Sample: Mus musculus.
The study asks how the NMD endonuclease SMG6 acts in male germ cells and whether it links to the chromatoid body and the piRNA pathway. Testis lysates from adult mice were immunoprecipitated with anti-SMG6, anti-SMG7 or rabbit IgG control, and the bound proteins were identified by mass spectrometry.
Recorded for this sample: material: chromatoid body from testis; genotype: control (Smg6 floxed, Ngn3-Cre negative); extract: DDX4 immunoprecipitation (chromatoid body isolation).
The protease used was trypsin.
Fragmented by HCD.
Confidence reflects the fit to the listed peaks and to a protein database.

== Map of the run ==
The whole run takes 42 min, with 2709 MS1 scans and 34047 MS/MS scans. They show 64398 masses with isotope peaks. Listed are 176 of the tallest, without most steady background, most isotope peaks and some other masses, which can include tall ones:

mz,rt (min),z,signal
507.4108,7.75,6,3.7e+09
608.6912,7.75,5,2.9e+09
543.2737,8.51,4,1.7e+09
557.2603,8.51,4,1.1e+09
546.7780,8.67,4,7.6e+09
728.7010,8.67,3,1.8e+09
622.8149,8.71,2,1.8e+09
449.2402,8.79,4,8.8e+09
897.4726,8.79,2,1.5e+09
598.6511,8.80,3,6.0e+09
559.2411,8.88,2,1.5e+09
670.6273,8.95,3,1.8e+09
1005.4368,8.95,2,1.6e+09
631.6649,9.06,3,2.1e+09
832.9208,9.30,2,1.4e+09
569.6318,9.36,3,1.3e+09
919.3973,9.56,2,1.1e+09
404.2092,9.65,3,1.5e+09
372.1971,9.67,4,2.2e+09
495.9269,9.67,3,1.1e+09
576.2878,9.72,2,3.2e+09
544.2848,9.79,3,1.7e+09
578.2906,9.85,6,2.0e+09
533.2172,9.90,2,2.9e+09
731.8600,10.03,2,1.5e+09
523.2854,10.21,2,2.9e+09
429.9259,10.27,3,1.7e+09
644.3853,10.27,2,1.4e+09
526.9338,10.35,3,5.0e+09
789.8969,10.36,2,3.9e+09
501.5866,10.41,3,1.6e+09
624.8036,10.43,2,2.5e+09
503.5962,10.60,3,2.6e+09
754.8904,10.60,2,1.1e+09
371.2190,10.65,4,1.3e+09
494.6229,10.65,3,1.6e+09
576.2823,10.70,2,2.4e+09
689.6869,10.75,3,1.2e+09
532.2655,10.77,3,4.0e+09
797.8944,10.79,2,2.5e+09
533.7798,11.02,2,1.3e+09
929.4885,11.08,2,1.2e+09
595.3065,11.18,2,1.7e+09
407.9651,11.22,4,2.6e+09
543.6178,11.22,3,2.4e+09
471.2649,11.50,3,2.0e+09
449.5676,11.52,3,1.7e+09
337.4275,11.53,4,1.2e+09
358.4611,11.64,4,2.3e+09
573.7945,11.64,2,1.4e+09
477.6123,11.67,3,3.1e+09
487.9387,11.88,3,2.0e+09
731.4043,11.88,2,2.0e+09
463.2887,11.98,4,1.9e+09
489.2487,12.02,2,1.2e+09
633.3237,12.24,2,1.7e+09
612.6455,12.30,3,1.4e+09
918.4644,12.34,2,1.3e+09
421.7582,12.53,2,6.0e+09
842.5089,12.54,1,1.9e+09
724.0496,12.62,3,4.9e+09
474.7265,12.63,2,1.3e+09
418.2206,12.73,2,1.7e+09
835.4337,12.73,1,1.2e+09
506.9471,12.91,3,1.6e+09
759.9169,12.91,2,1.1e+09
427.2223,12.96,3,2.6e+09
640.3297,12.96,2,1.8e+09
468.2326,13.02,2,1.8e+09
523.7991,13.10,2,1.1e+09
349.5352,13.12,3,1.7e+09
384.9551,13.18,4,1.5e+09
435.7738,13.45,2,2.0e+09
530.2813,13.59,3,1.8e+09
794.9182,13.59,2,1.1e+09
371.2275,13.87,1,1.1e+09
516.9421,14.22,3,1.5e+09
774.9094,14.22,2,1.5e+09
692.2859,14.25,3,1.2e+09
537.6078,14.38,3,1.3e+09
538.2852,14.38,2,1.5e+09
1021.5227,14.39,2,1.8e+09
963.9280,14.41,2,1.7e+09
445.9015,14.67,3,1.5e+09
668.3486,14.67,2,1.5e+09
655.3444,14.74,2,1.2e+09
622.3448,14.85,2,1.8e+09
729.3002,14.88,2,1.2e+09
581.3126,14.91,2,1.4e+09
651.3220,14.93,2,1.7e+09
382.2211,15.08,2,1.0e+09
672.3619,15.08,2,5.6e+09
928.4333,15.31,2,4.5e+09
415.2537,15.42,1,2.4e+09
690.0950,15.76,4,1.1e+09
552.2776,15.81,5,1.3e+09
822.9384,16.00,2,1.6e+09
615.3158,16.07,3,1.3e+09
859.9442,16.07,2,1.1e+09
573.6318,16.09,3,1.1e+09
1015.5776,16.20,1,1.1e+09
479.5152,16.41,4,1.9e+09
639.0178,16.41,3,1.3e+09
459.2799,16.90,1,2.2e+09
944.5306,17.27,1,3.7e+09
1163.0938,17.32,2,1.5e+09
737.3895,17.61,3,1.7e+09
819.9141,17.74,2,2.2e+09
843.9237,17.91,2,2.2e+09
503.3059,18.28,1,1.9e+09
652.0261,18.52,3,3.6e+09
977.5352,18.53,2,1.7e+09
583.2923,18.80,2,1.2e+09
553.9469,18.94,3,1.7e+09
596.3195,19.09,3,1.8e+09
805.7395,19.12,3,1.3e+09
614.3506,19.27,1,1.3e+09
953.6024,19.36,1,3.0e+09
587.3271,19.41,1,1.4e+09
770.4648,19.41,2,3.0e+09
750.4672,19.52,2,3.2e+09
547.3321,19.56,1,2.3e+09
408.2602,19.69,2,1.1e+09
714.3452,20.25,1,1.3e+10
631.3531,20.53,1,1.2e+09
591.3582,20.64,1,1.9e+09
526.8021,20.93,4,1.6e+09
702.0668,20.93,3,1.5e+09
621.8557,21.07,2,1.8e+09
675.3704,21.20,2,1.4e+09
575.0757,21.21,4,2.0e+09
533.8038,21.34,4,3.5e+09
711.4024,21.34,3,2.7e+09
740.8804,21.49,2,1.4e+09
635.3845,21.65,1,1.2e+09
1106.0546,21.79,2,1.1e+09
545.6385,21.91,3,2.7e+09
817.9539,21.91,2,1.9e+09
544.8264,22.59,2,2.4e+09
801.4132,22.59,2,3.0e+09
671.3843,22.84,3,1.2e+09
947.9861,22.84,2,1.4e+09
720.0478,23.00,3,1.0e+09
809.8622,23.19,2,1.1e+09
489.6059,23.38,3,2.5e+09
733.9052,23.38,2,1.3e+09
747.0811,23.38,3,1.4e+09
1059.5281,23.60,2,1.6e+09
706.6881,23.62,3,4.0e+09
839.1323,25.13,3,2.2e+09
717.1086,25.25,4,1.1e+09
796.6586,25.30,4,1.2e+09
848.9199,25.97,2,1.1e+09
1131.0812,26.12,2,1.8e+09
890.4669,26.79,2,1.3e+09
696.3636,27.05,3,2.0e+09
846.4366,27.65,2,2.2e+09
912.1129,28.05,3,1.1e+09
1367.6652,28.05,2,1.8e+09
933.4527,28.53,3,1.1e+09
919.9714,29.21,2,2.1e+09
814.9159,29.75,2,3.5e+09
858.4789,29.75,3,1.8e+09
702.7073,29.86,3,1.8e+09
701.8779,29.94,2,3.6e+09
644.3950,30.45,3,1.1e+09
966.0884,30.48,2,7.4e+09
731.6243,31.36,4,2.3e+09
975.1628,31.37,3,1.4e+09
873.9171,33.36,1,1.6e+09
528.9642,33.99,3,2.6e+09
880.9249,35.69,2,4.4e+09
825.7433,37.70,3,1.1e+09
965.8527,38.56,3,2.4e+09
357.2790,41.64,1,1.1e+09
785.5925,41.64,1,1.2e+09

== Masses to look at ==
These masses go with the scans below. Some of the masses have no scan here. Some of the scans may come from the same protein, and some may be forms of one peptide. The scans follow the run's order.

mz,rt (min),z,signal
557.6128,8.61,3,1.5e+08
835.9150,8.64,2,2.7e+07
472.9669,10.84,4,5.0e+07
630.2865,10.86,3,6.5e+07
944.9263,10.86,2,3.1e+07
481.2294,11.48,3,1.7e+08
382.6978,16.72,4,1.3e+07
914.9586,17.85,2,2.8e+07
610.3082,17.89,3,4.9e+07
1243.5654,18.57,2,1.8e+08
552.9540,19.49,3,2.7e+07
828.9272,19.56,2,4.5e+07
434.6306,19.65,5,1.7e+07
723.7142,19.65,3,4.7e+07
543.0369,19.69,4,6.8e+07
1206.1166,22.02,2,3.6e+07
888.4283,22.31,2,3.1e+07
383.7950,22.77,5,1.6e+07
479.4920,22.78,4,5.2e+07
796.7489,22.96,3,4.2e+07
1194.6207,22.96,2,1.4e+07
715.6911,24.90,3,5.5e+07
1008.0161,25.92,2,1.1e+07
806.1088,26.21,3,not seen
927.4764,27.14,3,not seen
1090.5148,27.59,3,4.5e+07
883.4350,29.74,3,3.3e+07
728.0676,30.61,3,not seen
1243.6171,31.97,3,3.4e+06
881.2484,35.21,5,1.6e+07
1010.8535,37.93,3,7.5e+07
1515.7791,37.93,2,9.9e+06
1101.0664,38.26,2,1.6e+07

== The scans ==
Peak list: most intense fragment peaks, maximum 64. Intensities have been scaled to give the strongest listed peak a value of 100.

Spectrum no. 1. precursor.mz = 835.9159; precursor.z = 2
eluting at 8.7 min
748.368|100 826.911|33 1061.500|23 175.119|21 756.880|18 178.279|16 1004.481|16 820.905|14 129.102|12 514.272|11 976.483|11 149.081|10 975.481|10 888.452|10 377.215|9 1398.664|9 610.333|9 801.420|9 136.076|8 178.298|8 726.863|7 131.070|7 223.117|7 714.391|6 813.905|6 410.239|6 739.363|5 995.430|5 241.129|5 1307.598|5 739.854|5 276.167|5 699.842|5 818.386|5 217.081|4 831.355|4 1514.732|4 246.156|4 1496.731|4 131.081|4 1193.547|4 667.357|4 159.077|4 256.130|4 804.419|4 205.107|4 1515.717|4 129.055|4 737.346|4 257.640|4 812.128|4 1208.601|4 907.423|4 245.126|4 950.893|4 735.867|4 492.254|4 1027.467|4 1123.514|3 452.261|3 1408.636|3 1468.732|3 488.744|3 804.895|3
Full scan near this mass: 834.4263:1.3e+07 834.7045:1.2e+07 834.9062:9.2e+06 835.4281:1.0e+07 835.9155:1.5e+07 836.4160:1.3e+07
Peaks accounted for:
* 131.08 = a2
* 136.08 = imm Y
* 159.08 = b2
* 175.12 = y1
* 245.13 = y2-NH3
* 256.13 = b3
* 452.26 = internal PPTR
* 514.27 = b11-H2O^2
* 610.33 = b6
* 667.36 = b7
* 699.84 = y14-NH3^2
* 739.85 = b16-H2O^2
* 748.37 = y15-NH3^2
* 756.88 = y15^2
* 826.91 = precursor-H2O^2
* 907.42 = y9
* 1004.48 = y10
* 1061.50 = y11
* 1208.60 = b12
* 1398.66 = y14-NH3
* 1496.73 = b16
Possible identities:
- SAPPTRGPPPSYGGSSR (probable, 90%)
Source protein: RNA binding motif protein, X-linked-like-1 (Rbmxl1, Q91VM5) (or a close relative)

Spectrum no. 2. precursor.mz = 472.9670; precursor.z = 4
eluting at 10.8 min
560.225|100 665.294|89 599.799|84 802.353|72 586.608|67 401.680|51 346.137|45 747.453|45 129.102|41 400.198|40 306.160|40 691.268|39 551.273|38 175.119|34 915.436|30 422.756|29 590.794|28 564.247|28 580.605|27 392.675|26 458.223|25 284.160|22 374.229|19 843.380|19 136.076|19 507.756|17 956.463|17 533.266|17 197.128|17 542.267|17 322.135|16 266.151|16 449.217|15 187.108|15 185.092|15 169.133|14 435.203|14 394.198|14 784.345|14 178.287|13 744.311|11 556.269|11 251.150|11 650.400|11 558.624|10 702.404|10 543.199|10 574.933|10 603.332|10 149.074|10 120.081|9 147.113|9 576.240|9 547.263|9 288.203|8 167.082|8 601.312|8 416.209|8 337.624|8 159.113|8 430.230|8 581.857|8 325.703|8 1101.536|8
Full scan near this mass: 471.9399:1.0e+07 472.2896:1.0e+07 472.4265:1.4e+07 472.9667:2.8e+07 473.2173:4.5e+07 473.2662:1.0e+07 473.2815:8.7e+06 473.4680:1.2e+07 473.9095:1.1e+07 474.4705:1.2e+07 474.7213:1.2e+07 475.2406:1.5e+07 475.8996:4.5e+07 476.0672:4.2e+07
Peaks accounted for:
* 159.11 = internal SV-CO
* 167.08 = internal PS-H2O
* 175.12 = y1
* 185.09 = internal PS
* 187.11 = internal SV
* 251.15 = internal LH
* 266.15 = internal PSV-H2O
* 284.16 = internal PSV
* 306.16 = y2
* 337.62 = b5-NH3^2
* 346.14 = b5^2
* 392.68 = y6-H2O^2
* 400.20 = y10^3
* 401.68 = y6^2
* 435.20 = y3
* 449.22 = y7-H2O^2
* 458.22 = y7^2
* 507.76 = y8^2
* 533.27 = y13^3
* 542.27 = y9-H2O^2
* 551.27 = y9^2
* 560.23 = internal C[+57.0215]RQD
* 564.25 = y4
* 576.24 = b4
* 586.61 = y14^3
* 590.79 = y10-H2O^2
* 599.80 = y10^2
* 665.29 = y5
* 691.27 = b5
* 784.35 = y6-H2O
* 802.35 = y6
* 915.44 = y7
* 1101.54 = y9
Possible identities:
- MC[+57.0215]RQDPSVLHTEEMR (confident, 99%)
Source protein: Hsc70-interacting protein (St13, Q99L47)

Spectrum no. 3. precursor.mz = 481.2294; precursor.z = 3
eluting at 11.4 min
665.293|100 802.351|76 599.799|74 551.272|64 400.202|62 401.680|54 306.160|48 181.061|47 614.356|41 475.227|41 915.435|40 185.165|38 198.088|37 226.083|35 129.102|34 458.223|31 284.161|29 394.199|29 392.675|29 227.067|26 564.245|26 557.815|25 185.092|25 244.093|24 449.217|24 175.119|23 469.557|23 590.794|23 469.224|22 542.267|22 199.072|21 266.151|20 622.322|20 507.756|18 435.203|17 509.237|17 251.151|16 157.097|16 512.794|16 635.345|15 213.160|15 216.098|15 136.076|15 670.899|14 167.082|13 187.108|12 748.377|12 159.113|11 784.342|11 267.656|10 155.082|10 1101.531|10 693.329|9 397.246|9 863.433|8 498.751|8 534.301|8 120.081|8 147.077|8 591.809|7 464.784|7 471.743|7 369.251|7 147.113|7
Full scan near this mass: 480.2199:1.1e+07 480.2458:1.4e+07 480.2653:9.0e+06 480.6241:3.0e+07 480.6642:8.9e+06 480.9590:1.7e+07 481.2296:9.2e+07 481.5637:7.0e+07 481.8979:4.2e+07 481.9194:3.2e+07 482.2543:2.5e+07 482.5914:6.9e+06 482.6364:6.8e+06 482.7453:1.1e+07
Relative to scan 2, this peptide measures about 447.17 Da lighter. Shared peaks include that scan's y6^2, y7, y7^2, y8^2, y9, y9^2, y10^2 and y10^3. Moved by the same mass: scan 2's b5 to 244.09 (b2 here).
Peaks accounted for:
* 157.10 = internal PS-CO
* 159.11 = internal SV-CO
* 167.08 = internal PS-H2O
* 175.12 = y1
* 185.09 = internal PS
* 185.17 = internal VL-CO
* 187.11 = internal SV
* 213.16 = internal VL
* 216.10 = a2
* 226.08 = b2-H2O
* 227.07 = b2-NH3
* 244.09 = b2
* 251.15 = internal LH
* 266.15 = internal PSV-H2O
* 284.16 = internal PSV
* 306.16 = y2
* 392.68 = y6-H2O^2
* 397.25 = internal PSVL
* 400.20 = y10^3
* 401.68 = y6^2
* 435.20 = y3
* 449.22 = y7-H2O^2
* 458.22 = y7^2
* 475.23 = precursor-H2O^3
* 498.75 = y8-H2O^2
* 507.76 = y8^2
* 509.24 = b5-H2O
* 534.30 = internal PSVLH
* 542.27 = y9-H2O^2
* 551.27 = y9^2
* 564.25 = y4
* 590.79 = y10-H2O^2
* 599.80 = y10^2
* 622.32 = b6-H2O
* 665.29 = y5
* 784.34 = y6-H2O
* 802.35 = y6
* 915.44 = y7
* 1101.53 = y9
Possible identities:
- QDPSVLHTEEMR (confident, 99%)
Source protein: Hsc70-interacting protein (St13, Q99L47)

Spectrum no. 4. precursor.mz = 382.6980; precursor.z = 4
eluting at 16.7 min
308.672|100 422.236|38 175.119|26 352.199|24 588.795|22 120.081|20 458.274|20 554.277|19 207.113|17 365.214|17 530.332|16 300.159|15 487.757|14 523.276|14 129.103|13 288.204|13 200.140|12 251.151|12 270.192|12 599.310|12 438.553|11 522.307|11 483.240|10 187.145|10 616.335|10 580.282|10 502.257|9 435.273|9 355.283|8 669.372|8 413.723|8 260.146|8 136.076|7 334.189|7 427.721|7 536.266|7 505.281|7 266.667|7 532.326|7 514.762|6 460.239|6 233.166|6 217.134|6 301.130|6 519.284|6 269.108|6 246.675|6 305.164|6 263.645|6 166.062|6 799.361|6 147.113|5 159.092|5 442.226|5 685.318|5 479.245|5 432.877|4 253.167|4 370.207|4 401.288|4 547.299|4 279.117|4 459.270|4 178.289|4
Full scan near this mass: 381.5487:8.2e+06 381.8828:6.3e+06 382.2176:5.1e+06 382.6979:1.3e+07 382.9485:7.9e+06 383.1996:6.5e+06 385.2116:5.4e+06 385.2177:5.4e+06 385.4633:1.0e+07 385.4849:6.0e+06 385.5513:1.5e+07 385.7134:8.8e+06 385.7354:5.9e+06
Peaks accounted for:
* 175.12 = y1
* 187.15 = a2
* 251.15 = internal LH
* 260.15 = y4^2
* 269.11 = internal HM
* 300.16 = y5-NH3^2
* 308.67 = y5^2
* 334.19 = b3-H2O
* 352.20 = b3
* 365.21 = y6^2
* 413.72 = y7-NH3^2
* 422.24 = y7^2
* 438.55 = y11^3
* 442.23 = internal PGMR
* 479.25 = y8-NH3^2
* 483.24 = b4
* 487.76 = y8^2
* 502.26 = y4-NH3
* 514.76 = y9-NH3^2
* 519.28 = y4
* 523.28 = y9^2
* 536.27 = b5-H2O
* 554.28 = b5
* 580.28 = y10-NH3^2
* 588.80 = y10^2
* 599.31 = y5-NH3
* 616.34 = y5
* 685.32 = b6
* 799.36 = b7
Possible identities:
- TLHMAMNLPGMRR (confident, 99%)
Source protein: Tetratricopeptide repeat protein 21B (Ttc21b, Q0HA38)

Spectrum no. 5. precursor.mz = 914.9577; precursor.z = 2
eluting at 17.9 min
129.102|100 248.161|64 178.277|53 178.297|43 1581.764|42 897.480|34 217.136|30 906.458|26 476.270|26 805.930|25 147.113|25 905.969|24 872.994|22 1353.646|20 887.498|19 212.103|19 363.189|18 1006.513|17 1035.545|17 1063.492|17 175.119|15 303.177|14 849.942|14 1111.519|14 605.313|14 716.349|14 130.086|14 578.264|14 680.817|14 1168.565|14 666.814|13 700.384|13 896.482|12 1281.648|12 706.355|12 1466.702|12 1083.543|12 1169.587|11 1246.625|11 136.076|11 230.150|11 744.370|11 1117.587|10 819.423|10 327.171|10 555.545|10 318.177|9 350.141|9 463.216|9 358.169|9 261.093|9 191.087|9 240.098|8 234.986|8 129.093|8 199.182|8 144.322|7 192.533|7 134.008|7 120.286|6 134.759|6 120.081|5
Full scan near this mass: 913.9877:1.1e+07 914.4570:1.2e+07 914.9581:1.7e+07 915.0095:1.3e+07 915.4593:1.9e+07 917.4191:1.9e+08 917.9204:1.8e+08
Peaks accounted for:
* 129.10 = y1-H2O
* 130.09 = y1-NH3
* 147.11 = y1
* 191.09 = a2
* 230.15 = y2-H2O
* 248.16 = y2
* 363.19 = y3
* 476.27 = y4
* 605.31 = y5
* 700.38 = y12^2
* 805.93 = y14^2
* 905.97 = precursor-H2O^2
* 906.46 = precursor-NH3^2
* 1111.52 = b10
* 1353.65 = b12
* 1581.76 = b14
Possible identities:
- MSPNPDREAILELDTK (confident, 99%)
Source protein: Tetratricopeptide repeat protein 21B (Ttc21b, Q0HA38)

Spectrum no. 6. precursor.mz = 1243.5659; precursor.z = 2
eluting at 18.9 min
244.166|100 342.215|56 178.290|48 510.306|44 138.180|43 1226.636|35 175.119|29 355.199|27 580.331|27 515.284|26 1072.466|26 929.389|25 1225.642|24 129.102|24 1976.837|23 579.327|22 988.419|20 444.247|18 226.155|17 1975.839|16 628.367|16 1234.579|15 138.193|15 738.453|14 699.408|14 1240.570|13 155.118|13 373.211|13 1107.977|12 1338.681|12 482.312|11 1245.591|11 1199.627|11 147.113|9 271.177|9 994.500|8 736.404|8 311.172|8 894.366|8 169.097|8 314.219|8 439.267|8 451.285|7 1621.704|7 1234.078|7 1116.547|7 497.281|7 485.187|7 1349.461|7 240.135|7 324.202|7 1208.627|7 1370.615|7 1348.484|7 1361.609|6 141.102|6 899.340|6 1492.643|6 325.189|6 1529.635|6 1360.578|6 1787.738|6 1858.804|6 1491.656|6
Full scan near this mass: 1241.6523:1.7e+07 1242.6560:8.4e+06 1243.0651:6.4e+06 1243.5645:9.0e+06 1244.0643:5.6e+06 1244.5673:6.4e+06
Peaks accounted for: none made
Possible identities: no peptide assigned
Several fragments fit a peptide of similar m/z: KAAAPAPEEEMDEC[+57.0215]EQALAAEPK/2 at m/z 1243.07, with y1 147.11, y2 244.17, b3 271.18, b4 342.22, y3 373.21, b5 439.27, y4 444.25, b6 510.31, y5 515.28, y6 628.37, y7 699.41, b8 736.40

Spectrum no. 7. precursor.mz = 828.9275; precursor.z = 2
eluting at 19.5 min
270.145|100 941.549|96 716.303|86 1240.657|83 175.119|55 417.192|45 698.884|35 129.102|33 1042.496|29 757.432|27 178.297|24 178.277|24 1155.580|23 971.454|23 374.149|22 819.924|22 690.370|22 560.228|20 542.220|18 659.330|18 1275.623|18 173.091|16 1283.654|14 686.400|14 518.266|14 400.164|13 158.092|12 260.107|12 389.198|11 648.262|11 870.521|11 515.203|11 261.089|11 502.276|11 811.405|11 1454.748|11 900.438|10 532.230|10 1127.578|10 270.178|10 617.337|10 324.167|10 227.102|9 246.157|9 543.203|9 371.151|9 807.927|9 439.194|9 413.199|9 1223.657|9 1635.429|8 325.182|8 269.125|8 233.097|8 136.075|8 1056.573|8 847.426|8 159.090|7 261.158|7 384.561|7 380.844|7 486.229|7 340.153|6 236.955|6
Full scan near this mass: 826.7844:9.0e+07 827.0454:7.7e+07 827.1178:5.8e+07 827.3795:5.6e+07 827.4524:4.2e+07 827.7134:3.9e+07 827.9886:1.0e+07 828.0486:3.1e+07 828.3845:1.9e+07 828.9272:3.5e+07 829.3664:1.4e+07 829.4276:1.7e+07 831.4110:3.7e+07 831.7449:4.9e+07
Peaks accounted for:
* 158.09 = y1-NH3
* 175.12 = y1
* 233.10 = a2
* 246.16 = y2
* 261.09 = b2
* 389.20 = a3
* 400.16 = b3-NH3
* 417.19 = b3
* 486.23 = b9^2
* 502.28 = y4
* 686.40 = y6
* 690.37 = y13-NH3^2
* 698.88 = y13^2
* 716.30 = b6
* 757.43 = y7
* 819.92 = precursor-H2O^2
* 870.52 = y8
* 900.44 = b8
* 941.55 = y9
* 971.45 = b9
* 1042.50 = b10
* 1056.57 = y10
* 1155.58 = b11
* 1223.66 = y12-NH3
* 1240.66 = y12
* 1283.65 = b12
Possible identities:
- MERPSDAIAALQQAR (confident, 99%)
Source protein: Tetratricopeptide repeat protein 21B (Ttc21b, Q0HA38)

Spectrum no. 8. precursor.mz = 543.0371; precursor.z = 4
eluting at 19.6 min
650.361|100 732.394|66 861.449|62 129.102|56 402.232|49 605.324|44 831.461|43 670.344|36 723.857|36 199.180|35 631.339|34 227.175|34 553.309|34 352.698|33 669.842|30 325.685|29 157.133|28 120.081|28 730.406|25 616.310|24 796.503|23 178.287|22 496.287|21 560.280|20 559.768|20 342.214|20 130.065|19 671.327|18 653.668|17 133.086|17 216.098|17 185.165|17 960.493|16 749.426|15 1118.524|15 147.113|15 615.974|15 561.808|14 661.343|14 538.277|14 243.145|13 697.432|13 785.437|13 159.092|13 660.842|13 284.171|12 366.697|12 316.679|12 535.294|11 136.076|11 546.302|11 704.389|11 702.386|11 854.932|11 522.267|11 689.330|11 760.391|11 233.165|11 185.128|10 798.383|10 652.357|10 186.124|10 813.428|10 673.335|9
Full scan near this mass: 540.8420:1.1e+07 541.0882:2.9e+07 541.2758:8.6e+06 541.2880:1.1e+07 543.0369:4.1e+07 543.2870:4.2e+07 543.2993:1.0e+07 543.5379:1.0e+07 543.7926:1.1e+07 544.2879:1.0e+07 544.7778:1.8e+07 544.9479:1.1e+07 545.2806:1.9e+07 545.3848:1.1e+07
Peaks accounted for:
* 120.08 = imm F
* 129.10 = y1-H2O
* 147.11 = y1
* 159.09 = imm W
* 186.12 = internal GK
* 233.17 = a2
* 243.15 = internal GGK
* 284.17 = y2
* 316.68 = y6-H2O^2
* 325.69 = y6^2
* 342.21 = internal GGKV
* 366.70 = b5^2
* 496.29 = y10^2
* 535.29 = y5-H2O
* 546.30 = b4
* 553.31 = y5
* 561.81 = y11^2
* 605.32 = y12^2
* 650.36 = y6
* 660.84 = y13-H2O^2
* 661.34 = y13-H2O^2 isotope
* 669.84 = y13^2
* 670.34 = y13^2 isotope
* 749.43 = y7
* 760.39 = b13^2
* 960.49 = b7
Possible identities:
- FLREWVESMGGKVPPATHK (confident, 99%)
Source protein: Hsc70-interacting protein (St13, Q99L47)

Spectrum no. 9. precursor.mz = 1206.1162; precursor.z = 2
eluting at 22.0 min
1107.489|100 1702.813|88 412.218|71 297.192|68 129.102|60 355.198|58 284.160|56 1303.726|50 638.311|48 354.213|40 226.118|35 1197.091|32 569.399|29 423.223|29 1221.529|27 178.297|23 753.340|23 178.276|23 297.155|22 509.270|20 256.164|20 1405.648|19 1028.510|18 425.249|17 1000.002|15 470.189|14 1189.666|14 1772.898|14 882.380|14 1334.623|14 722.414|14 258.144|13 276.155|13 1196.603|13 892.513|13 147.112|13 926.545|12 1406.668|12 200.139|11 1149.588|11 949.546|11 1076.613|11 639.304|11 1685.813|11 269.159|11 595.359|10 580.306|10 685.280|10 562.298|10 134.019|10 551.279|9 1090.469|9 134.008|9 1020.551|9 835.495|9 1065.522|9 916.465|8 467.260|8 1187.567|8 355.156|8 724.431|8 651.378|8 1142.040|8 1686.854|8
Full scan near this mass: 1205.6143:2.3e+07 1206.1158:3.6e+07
Peaks accounted for: none made
Possible identities: unassigned

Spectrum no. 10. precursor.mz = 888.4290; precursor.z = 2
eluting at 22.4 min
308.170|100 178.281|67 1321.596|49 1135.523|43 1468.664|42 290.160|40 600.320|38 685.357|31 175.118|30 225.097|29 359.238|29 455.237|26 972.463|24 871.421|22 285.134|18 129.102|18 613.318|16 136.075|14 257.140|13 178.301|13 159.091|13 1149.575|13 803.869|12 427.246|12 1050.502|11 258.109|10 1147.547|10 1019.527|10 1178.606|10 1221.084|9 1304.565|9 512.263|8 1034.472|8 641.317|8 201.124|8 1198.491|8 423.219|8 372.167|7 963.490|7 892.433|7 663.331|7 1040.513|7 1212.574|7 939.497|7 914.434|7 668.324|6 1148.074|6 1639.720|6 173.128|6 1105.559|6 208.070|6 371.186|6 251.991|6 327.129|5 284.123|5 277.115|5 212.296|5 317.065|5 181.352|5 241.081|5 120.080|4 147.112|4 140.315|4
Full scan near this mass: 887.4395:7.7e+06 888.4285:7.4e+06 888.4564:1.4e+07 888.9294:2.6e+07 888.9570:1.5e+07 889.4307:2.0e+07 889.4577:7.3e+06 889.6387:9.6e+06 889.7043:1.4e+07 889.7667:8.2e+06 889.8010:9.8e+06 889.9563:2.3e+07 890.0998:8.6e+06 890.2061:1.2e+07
Peaks accounted for:
* 120.08 = imm F
* 136.08 = imm Y
* 159.09 = imm W
* 175.12 = y1
* 257.14 = internal HF-CO
* 284.12 = internal GEP
* 285.13 = internal HF
* 290.16 = b3-H2O
* 308.17 = b3
* 327.13 = internal PND
* 359.24 = y3
* 455.24 = b4
* 613.32 = a5
* 641.32 = b5
* 668.32 = y6-NH3
* 685.36 = y6
* 871.42 = y8
* 972.46 = y9
* 1135.52 = y10
* 1321.60 = y11
* 1468.66 = y12
Possible identities:
- GLHFWYTGEPNDALR (confident, 99%)
Source protein: Tetratricopeptide repeat protein 21B (Ttc21b, Q0HA38)

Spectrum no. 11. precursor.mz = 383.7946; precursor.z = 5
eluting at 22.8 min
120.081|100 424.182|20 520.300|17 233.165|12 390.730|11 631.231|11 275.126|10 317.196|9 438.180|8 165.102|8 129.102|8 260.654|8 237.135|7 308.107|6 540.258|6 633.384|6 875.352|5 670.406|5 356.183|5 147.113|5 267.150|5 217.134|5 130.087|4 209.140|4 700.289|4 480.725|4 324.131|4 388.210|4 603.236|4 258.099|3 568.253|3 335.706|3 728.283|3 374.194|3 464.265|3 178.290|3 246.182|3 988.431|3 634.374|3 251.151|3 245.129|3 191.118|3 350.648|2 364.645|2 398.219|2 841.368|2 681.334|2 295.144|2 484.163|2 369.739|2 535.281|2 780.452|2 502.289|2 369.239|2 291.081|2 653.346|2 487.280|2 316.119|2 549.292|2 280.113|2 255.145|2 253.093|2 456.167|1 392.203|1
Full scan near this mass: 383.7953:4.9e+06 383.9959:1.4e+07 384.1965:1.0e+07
Peaks accounted for:
* 120.08 = imm F
* 129.10 = y1-H2O
* 130.09 = y1-NH3
* 147.11 = y1
* 209.14 = internal HV-CO
* 217.13 = internal PF-CO
* 237.14 = internal HV
* 245.13 = internal PF
* 246.18 = y2
* 251.15 = internal IH
* 253.09 = internal DH
* 260.65 = y4^2
* 267.15 = internal FF-CO
* 275.13 = internal HH
* 280.11 = a2
* 295.14 = internal FF
* 308.11 = b2
* 316.12 = b5^2
* 317.20 = y5^2
* 324.13 = internal ADH
* 364.65 = b6^2
* 374.19 = internal HHV
* 388.21 = internal IHH
* 390.73 = y6^2
* 398.22 = internal FIH
* 438.18 = b7^2
* 464.27 = y7^2
* 484.16 = internal C[+57.0215]ADH
* 487.28 = internal IHHV
* 502.29 = y4-H2O
* 520.30 = y4
* 535.28 = internal FIHH
* 568.25 = b9^2
* 603.24 = a5
* 631.23 = b5
* 633.38 = y5
* 700.29 = a6
* 728.28 = b6
* 780.45 = y6
* 875.35 = b7
* 988.43 = b8
Possible identities:
- FC[+57.0215]ADHPFLFFIHHVK (confident, 99%)
Source protein: Serpin B6 (Serpinb6, Q60854)

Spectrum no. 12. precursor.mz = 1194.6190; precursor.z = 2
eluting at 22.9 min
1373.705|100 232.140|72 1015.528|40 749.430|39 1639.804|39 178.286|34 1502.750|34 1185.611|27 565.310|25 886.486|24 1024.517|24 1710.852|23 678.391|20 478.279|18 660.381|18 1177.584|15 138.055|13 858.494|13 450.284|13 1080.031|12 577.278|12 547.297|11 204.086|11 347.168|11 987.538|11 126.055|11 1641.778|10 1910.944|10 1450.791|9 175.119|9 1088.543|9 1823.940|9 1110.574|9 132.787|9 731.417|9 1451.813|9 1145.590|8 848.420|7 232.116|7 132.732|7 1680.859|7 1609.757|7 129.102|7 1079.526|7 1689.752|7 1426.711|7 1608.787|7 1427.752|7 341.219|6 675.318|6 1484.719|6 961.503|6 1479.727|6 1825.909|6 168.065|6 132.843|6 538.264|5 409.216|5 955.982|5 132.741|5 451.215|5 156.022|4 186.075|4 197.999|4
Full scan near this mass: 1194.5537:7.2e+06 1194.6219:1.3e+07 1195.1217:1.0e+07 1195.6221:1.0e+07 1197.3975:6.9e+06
Peaks accounted for:
* 175.12 = y1
* 232.14 = y2
* 341.22 = b3
* 347.17 = y3
* 409.22 = internal HSLA
* 450.28 = a4
* 478.28 = b4
* 547.30 = b5-H2O
* 565.31 = b5
* 577.28 = y5
* 660.38 = b6-H2O
* 678.39 = b6
* 731.42 = b7-H2O
* 749.43 = b7
* 848.42 = y8
* 858.49 = a8
* 886.49 = b8
* 955.98 = y18^2
* 961.50 = y9
* 987.54 = a9
* 1015.53 = b9
* 1024.52 = y19^2
* 1079.53 = y20-H2O^2
* 1080.03 = y20-NH3^2
* 1088.54 = y20^2
* 1177.58 = y11
* 1185.61 = precursor-H2O^2
* 1373.71 = y13
* 1484.72 = y14-H2O
* 1502.75 = y14
* 1639.80 = y15
* 1680.86 = b16-H2O
* 1710.85 = y16
* 1823.94 = y17
* 1910.94 = y18
Possible identities:
- VLQHSLAHEPVSELSALMVDGR (confident, 99%)
Source protein: Tetratricopeptide repeat protein 21B (Ttc21b, Q0HA38)

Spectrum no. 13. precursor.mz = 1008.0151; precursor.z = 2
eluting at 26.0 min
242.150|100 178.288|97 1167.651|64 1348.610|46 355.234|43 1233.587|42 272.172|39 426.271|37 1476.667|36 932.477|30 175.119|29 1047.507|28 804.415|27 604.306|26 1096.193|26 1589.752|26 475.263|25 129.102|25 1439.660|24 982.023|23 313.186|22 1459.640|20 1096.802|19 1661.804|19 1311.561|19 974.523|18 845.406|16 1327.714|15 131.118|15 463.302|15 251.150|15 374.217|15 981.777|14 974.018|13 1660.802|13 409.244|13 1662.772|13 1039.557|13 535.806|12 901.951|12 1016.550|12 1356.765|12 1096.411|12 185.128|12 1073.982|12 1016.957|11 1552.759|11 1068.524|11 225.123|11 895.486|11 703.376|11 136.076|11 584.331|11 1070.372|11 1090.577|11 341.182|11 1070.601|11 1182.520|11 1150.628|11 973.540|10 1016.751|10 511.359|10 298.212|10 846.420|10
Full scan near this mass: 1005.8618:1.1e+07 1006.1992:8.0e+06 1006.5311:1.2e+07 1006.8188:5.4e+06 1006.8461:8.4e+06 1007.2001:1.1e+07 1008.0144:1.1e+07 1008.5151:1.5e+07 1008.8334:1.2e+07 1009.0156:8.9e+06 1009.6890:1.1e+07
Peaks accounted for:
* 175.12 = y1
* 185.13 = internal LA
* 225.12 = b2-NH3
* 242.15 = b2
* 298.21 = internal LAL
* 313.19 = internal QLA
* 355.23 = b3
* 374.22 = y3
* 409.24 = b4-NH3
* 426.27 = b4
* 475.26 = y4
* 604.31 = y5
* 703.38 = y6
* 804.42 = y7
* 932.48 = y8
* 1047.51 = y9
* 1233.59 = y10
* 1348.61 = y11
* 1459.64 = y12-NH3
* 1476.67 = y12
* 1589.75 = y13
* 1660.80 = y14
* 1661.80 = y14 isotope
Possible identities:
- LQLALQDWDQTVETAQR (confident, 99%)
Source protein: Tetratricopeptide repeat protein 21B (Ttc21b, Q0HA38)

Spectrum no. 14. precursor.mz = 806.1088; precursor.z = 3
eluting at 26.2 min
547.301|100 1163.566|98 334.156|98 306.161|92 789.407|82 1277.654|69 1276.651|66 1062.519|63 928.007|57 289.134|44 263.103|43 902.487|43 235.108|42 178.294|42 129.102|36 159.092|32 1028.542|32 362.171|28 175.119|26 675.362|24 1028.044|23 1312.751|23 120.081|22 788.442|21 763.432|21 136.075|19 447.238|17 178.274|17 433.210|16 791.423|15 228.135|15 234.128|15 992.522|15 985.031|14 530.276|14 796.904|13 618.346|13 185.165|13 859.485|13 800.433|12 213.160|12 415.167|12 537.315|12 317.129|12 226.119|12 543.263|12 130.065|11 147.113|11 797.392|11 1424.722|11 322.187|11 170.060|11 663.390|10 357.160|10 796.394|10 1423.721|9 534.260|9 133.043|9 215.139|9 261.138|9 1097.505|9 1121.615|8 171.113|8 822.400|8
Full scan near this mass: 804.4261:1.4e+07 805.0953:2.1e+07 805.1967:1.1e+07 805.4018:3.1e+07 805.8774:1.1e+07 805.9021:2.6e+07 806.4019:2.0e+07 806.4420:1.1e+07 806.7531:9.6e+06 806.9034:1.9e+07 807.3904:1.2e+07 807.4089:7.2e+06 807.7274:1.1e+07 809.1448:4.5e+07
Peaks accounted for: none made
Possible identities: no confident match
Several fragments fit a peptide of similar m/z: WFLTC[+57.0215]INQPQFR/2 at m/z 805.40, with y1 175.12, y2 322.19, b2 334.16, b3 447.24, y4 547.30, y5 675.36, y7 902.49, y8 1062.52, y9 1163.57, y10 1276.65, y11 1423.72

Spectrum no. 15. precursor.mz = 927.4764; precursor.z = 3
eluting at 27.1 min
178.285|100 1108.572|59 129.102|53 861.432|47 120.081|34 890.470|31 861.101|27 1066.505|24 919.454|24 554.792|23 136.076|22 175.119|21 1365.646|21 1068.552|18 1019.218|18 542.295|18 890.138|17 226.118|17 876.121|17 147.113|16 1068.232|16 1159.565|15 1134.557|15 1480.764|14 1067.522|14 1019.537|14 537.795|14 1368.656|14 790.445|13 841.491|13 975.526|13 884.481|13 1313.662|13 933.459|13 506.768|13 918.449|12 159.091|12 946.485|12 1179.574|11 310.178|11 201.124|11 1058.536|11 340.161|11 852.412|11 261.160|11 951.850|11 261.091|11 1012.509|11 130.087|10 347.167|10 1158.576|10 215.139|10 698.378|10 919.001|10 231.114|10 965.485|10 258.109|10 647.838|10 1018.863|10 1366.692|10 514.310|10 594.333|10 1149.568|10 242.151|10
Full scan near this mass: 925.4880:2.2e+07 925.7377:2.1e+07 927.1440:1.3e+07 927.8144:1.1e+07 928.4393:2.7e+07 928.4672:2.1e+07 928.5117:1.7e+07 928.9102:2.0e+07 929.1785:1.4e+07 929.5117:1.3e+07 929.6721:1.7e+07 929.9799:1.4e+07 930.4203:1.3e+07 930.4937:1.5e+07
Peaks accounted for:
* 120.08 = imm F
* 129.10 = y1-H2O
* 130.09 = y1-NH3
* 136.08 = imm Y
* 147.11 = y1
* 226.12 = b3-H2O
* 310.18 = y2
* 340.16 = internal PQN
* 506.77 = b10^2
* 542.30 = b11^2
* 554.79 = y9^2
* 647.84 = b13-NH3^2
* 698.38 = y5
* 841.49 = b8
* 1108.57 = y9
* 1368.66 = y11
Possible identities:
- AATKLENLGNALDVMEPQNAQLFYK picked at isotope +2 (probable, 90%)
Source protein: Tetratricopeptide repeat protein 21B (Ttc21b, Q0HA38)

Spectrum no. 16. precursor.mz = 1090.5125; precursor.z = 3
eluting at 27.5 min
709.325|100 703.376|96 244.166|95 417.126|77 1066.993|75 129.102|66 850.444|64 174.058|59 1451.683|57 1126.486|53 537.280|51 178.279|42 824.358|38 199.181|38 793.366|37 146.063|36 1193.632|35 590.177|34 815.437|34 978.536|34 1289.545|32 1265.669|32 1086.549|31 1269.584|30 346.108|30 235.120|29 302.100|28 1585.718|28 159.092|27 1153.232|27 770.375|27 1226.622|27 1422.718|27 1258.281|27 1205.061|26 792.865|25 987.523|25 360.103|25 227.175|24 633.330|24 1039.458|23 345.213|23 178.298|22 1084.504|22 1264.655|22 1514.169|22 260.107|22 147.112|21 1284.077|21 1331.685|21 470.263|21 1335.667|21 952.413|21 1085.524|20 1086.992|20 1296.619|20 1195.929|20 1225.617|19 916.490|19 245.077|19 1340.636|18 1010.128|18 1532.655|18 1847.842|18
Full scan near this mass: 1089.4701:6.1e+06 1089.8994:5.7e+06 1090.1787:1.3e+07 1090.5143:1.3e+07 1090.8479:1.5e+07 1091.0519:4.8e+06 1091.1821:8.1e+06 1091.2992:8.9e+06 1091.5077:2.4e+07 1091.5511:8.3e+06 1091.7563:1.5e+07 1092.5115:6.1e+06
Peaks accounted for:
* 129.10 = y1-H2O
* 147.11 = y1
* 199.18 = a2
* 227.18 = b2
* 244.17 = y2
* 345.21 = y3
* 360.10 = internal DDE
* 470.26 = b4
* 633.33 = b5
* 703.38 = y6
* 792.87 = b13^2
* 793.37 = b13^2 isotope
* 850.44 = y7
* 978.54 = y8
* 1084.50 = precursor-NH3^3
* 1193.63 = y10
* 1225.62 = b10
* 1226.62 = b10 isotope
* 1264.66 = y11
* 1265.67 = y11 isotope
* 1340.64 = b11
* 1422.72 = y13
Possible identities:
- ILQDYVEHQVDDEMMSAASQKFPFNTPK picked at isotope +1 (possible, 50%)
- ILQDYVEHQ[+0.9840]VDDEMMSAASQKFPFNTPK (unlikely, 20%)
Source protein: Asparagine synthetase [glutamine-hydrolyzing] (Asns, Q61024), if the peptide is right

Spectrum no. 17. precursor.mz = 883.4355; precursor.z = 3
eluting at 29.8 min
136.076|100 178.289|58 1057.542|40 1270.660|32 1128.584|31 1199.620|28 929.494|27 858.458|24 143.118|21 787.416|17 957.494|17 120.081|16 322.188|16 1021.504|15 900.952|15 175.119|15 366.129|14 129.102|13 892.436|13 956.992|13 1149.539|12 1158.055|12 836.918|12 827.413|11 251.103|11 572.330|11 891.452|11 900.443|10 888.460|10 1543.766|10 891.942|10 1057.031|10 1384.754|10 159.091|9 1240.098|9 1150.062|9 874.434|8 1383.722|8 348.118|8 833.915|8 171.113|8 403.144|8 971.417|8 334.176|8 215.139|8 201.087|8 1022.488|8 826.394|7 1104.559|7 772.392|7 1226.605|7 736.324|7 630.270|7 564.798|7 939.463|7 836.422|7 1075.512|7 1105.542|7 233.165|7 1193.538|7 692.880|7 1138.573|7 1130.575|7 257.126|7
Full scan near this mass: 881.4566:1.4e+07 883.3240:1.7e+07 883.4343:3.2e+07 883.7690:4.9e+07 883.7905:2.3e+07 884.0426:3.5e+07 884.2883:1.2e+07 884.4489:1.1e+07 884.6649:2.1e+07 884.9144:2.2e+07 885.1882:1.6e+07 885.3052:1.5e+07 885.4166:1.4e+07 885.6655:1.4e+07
Peaks accounted for:
* 120.08 = imm F
* 136.08 = imm Y
* 143.12 = a2
* 171.11 = b2
* 175.12 = y1
* 201.09 = internal AE
* 251.10 = internal YS
* 257.13 = internal QQ
* 322.19 = y2
* 334.18 = b3
* 348.12 = internal YSD-H2O
* 366.13 = internal YSD
* 403.14 = internal SDAE
* 564.80 = y10^2
* 572.33 = y4
* 736.32 = b7
* 772.39 = y14^2
* 787.42 = y6
* 827.41 = y15-H2O^2
* 836.42 = y15^2
* 836.92 = y15^2 isotope
* 858.46 = y7
* 891.45 = y16-H2O^2
* 891.94 = y16-NH3^2
* 892.44 = y16-NH3^2 isotope
* 900.44 = y16^2
* 900.95 = y16^2 isotope
* 929.49 = y8
* 956.99 = y17^2
* 957.49 = y17^2 isotope
* 1021.50 = y18^2
* 1057.03 = y19^2
* 1057.54 = y9
* 1105.54 = y20-H2O^2
* 1128.58 = y10
* 1149.54 = y21-NH3^2
* 1158.06 = y21^2
* 1199.62 = y11
* 1270.66 = y12
* 1383.72 = y13
* 1543.77 = y14
Possible identities:
- GLYSDAELQQC[+57.0215]LAAAQAASQHIFR (confident, 99%)
Source protein: Exosome complex component RRP46 (Exosc5, Q9CRA8)

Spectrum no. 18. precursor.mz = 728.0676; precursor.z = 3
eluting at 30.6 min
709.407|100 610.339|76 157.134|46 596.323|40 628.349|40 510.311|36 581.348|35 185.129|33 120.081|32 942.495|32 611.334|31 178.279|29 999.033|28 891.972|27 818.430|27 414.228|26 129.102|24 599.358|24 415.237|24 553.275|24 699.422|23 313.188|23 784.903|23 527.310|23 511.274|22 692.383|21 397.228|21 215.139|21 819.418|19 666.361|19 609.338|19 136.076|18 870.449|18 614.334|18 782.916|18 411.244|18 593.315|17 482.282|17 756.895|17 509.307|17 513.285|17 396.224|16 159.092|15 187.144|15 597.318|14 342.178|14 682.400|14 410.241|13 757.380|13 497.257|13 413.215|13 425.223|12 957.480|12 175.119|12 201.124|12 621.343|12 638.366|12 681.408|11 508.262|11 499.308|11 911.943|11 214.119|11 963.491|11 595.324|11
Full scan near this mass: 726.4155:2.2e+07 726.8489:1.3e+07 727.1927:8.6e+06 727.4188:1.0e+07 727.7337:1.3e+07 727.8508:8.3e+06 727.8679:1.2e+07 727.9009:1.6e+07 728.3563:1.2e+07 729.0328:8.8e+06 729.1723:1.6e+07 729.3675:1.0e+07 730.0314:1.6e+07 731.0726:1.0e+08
Peaks accounted for:
* 120.08 = imm F
* 129.10 = y1-H2O
* 157.13 = a2
* 185.13 = b2
* 397.23 = y7^2
* 599.36 = b6-H2O
* 666.36 = y18^3
* 782.92 = y14^2
* 818.43 = y15^2
* 891.97 = y16^2
* 942.50 = y17^2
* 999.03 = y18^2
Possible identities:
- AILTFALDSAEQKLLMSTTK picked at isotope +1 (likely, 65%)
Source protein: Exosome complex component RRP46 (Exosc5, Q9CRA8), if the peptide is right

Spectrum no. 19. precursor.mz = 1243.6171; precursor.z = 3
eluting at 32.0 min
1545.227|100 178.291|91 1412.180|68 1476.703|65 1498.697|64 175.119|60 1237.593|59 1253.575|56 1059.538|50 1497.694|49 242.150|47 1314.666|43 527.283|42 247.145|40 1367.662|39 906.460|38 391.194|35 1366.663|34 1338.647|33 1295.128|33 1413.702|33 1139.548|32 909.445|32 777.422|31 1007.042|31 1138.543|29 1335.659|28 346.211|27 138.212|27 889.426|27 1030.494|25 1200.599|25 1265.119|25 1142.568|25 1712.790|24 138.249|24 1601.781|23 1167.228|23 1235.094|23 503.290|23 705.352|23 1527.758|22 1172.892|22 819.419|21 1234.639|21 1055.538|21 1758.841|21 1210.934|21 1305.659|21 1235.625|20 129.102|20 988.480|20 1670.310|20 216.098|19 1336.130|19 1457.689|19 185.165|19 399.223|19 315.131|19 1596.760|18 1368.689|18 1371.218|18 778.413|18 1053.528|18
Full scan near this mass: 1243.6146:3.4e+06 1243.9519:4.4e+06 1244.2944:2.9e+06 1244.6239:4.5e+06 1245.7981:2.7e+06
Peaks accounted for:
* 175.12 = y1
* 185.17 = a2
* 315.13 = internal QDA
* 391.19 = y3
* 527.28 = b5
* 777.42 = b7
* 889.43 = b8-NH3
* 906.46 = b8
* 1007.04 = y19^2
* 1053.53 = b9
* 1059.54 = y10
* 1172.89 = y32^3
* 1237.59 = precursor-H2O^3
* 1295.13 = y24^2
* 1335.66 = b24^2
* 1338.65 = y25^2
* 1412.18 = y26^2
* 1476.70 = y27^2
* 1545.23 = y28^2
* 1601.78 = y29^2
* 1758.84 = y32^2
Possible identities:
- VLQDAIHEFSGTC[+57.0215]EELRVTIANADLALAQGDTDR (probable, 90%)
Source protein: Tetratricopeptide repeat protein 21B (Ttc21b, Q0HA38)

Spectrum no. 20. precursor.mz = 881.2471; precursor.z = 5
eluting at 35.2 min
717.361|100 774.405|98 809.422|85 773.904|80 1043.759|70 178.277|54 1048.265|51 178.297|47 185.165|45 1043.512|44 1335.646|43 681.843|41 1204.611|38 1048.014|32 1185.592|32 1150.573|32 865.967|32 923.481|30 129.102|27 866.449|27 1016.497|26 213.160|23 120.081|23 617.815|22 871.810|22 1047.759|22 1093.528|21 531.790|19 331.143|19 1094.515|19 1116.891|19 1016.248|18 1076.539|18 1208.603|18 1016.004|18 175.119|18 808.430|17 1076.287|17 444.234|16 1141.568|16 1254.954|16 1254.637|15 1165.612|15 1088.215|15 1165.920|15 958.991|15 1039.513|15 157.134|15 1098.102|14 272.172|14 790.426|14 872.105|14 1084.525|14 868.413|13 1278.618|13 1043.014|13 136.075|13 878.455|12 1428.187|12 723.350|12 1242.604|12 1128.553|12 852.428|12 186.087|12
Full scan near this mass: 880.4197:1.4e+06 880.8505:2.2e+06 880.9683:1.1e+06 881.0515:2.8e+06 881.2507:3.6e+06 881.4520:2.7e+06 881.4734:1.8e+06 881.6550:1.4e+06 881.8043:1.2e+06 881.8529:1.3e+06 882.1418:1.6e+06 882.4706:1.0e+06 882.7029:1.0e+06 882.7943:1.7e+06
Peaks accounted for:
* 120.08 = imm F
* 175.12 = y1
* 185.17 = a2
* 186.09 = internal AN
* 213.16 = b2
* 531.79 = y9^2
* 617.82 = y11^2
* 681.84 = y12^2
* 717.36 = y13^2
* 773.90 = y14^2
* 774.41 = y14^2 isotope
* 809.42 = y15^2
* 852.43 = b23^3
* 865.97 = y16^2
* 923.48 = y17^2
* 958.99 = y18^2
* 1043.01 = b18^2
* 1043.51 = b18^2 isotope
* 1084.53 = b19-H2O^2
* 1093.53 = b19^2
* 1141.57 = b20-NH3^2
* 1185.59 = b21^2
* 1208.60 = y33^3
* 1242.60 = b22^2
* 1335.65 = b24^2
Possible identities:
- VLQDAIHEFSGTC[+57.0215]EELRVTIANADLALAQGDTDRALSMLR picked at isotope +2 (probable, 90%)
Source protein: Tetratricopeptide repeat protein 21B (Ttc21b, Q0HA38)

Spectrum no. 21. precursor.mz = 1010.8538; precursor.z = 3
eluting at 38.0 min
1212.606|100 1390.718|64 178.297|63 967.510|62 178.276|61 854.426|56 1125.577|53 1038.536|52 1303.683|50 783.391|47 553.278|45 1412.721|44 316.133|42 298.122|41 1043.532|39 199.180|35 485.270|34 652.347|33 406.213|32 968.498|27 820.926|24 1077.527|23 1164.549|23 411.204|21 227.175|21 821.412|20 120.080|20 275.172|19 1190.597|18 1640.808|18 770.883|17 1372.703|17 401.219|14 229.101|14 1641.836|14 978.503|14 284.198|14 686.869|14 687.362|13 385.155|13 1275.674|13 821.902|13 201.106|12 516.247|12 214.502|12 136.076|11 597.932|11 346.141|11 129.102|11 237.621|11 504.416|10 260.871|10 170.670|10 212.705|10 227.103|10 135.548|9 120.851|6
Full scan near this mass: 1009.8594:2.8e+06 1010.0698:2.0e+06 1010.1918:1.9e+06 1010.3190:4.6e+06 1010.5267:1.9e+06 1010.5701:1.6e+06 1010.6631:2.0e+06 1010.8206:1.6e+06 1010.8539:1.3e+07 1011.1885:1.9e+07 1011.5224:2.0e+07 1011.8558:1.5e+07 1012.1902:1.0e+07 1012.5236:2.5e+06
Peaks accounted for:
* 120.08 = imm F
* 129.10 = y1-H2O
* 199.18 = a2
* 201.11 = internal PM-CO
* 227.18 = b2
* 229.10 = internal PM
* 275.17 = y3
* 284.20 = b3
* 298.12 = internal SPM-H2O
* 316.13 = internal SPM
* 406.21 = y4
* 516.25 = internal PMSIS
* 553.28 = y5
* 652.35 = y6
* 686.87 = b13-H2O^2
* 783.39 = y7
* 820.93 = y16^2
* 854.43 = y8
* 967.51 = y9
* 1038.54 = y10
* 1043.53 = b10
* 1125.58 = y11
* 1190.60 = b11
* 1212.61 = y12
* 1303.68 = b12
* 1372.70 = b13-H2O
* 1390.72 = b13
* 1412.72 = y14
* 1640.81 = y16
Possible identities:
- ILGEDSSKNVFLSPMSISSALAMVFMGAK (confident, 99%)
Source protein: Serpin B6 (Serpinb6, Q60854)

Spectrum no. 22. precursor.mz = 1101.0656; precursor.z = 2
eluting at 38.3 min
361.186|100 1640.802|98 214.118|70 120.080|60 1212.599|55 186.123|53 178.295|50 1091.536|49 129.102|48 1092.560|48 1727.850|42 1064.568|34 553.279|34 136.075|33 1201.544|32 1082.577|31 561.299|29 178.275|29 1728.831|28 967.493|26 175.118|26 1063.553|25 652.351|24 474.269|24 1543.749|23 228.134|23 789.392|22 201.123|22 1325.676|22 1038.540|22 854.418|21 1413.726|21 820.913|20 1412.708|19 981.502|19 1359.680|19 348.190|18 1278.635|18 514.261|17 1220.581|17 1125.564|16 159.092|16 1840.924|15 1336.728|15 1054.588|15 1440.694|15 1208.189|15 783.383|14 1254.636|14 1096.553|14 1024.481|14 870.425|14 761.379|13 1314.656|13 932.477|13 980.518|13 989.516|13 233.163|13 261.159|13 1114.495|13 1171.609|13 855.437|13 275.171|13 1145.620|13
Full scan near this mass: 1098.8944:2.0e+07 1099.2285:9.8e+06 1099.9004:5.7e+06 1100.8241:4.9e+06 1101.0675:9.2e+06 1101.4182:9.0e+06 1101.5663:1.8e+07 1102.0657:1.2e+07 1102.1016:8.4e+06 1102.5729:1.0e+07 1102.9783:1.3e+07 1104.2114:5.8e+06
Compared with scan 21, the neutral mass is about 829.42 Da lighter. Recurring here: scan 21's y8, y9, y10, y11, y12, y14, y16 and y16^2. Shifted by that mass: scan 21's b12 to 474.27 (b4 here), b13 to 561.30 (b5 here).
Peaks accounted for:
* 120.08 = imm F
* 129.10 = y1-H2O
* 186.12 = a2
* 201.12 = y2-NH3
* 214.12 = b2
* 233.16 = internal FL-CO
* 261.16 = internal FL
* 275.17 = y3
* 348.19 = internal FLS
* 361.19 = b3
* 474.27 = b4
* 553.28 = y5
* 561.30 = b5
* 652.35 = y6
* 783.38 = y7
* 789.39 = b7
* 820.91 = y16^2
* 854.42 = y8
* 855.44 = y17-H2O^2
* 967.49 = y9
* 989.52 = b9
* 1038.54 = y10
* 1092.56 = precursor-NH3^2
* 1125.56 = y11
* 1212.60 = y12
* 1325.68 = y13
* 1412.71 = y14
* 1543.75 = y15
* 1640.80 = y16
* 1727.85 = y17
* 1840.92 = y18
Possible identities:
- NVFLSPMSISSALAMVFMGAK (confident, 99%)
Source protein: Serpin B6 (Serpinb6, Q60854)

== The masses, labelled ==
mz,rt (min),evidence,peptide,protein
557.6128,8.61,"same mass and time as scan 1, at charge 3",SAPPTRGPPPSYGGSSR,Rbmxl1 (or a close relative)
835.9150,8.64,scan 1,SAPPTRGPPPSYGGSSR,Rbmxl1 (or a close relative)
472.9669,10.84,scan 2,MC[+57.0215]RQDPSVLHTEEMR,St13
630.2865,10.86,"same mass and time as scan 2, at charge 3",MC[+57.0215]RQDPSVLHTEEMR,St13
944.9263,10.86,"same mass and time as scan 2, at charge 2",MC[+57.0215]RQDPSVLHTEEMR,St13
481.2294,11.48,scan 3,QDPSVLHTEEMR,St13
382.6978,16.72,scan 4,TLHMAMNLPGMRR,Ttc21b
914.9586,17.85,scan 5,MSPNPDREAILELDTK,Ttc21b
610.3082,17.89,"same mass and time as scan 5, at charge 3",MSPNPDREAILELDTK,Ttc21b
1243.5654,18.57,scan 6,not assigned,-
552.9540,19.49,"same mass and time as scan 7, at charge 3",MERPSDAIAALQQAR,Ttc21b
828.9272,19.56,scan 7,MERPSDAIAALQQAR,Ttc21b
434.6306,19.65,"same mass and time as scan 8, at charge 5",FLREWVESMGGKVPPATHK,St13
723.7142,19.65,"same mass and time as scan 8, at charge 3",FLREWVESMGGKVPPATHK,St13
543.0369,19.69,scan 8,FLREWVESMGGKVPPATHK,St13
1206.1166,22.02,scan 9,not assigned,-
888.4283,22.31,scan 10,GLHFWYTGEPNDALR,Ttc21b
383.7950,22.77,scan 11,FC[+57.0215]ADHPFLFFIHHVK,Serpinb6
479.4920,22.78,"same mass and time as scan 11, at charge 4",FC[+57.0215]ADHPFLFFIHHVK,Serpinb6
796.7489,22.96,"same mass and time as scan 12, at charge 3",VLQHSLAHEPVSELSALMVDGR,Ttc21b
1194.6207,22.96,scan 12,VLQHSLAHEPVSELSALMVDGR,Ttc21b
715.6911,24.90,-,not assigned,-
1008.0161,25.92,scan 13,LQLALQDWDQTVETAQR,Ttc21b
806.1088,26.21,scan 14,not assigned,-
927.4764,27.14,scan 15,AATKLENLGNALDVMEPQNAQLFYK picked at isotope +2,Ttc21b
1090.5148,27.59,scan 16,ILQDYVEHQVDDEMMSAASQKFPFNTPK picked at isotope +1 (only a guess),"Asns, if the peptide is right"
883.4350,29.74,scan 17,GLYSDAELQQC[+57.0215]LAAAQAASQHIFR,Exosc5
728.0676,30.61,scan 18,AILTFALDSAEQKLLMSTTK picked at isotope +1 (uncertain),"Exosc5, if the peptide is right"
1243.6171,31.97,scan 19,VLQDAIHEFSGTC[+57.0215]EELRVTIANADLALAQGDTDR,Ttc21b
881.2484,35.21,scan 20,VLQDAIHEFSGTC[+57.0215]EELRVTIANADLALAQGDTDRALSMLR picked at isotope +2,Ttc21b
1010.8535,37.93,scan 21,ILGEDSSKNVFLSPMSISSALAMVFMGAK,Serpinb6
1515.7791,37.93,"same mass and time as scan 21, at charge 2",ILGEDSSKNVFLSPMSISSALAMVFMGAK,Serpinb6
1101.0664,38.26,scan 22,NVFLSPMSISSALAMVFMGAK,Serpinb6

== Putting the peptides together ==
- Scans 2, 3 and 8: 3 peptides of Hsc70-interacting protein (St13, Q99L47). These scans cover residues 15-48 of its 371 residues.
- Scans 4, 5, 7, 10, 12, 13, 15, 19 and 20: 9 peptides of Tetratricopeptide repeat protein 21B (Ttc21b, Q0HA38). These scans cover residues 83-98, 221-237, 266-290, 585-597, 638-677, 810-831, 843-857 and 1029-1043 of its 1315 residues.
- Scans 11, 21 and 22: 3 peptides of Serpin B6 (Serpinb6, Q60854). These scans cover residues 18-46 and 351-365 of its 378 residues.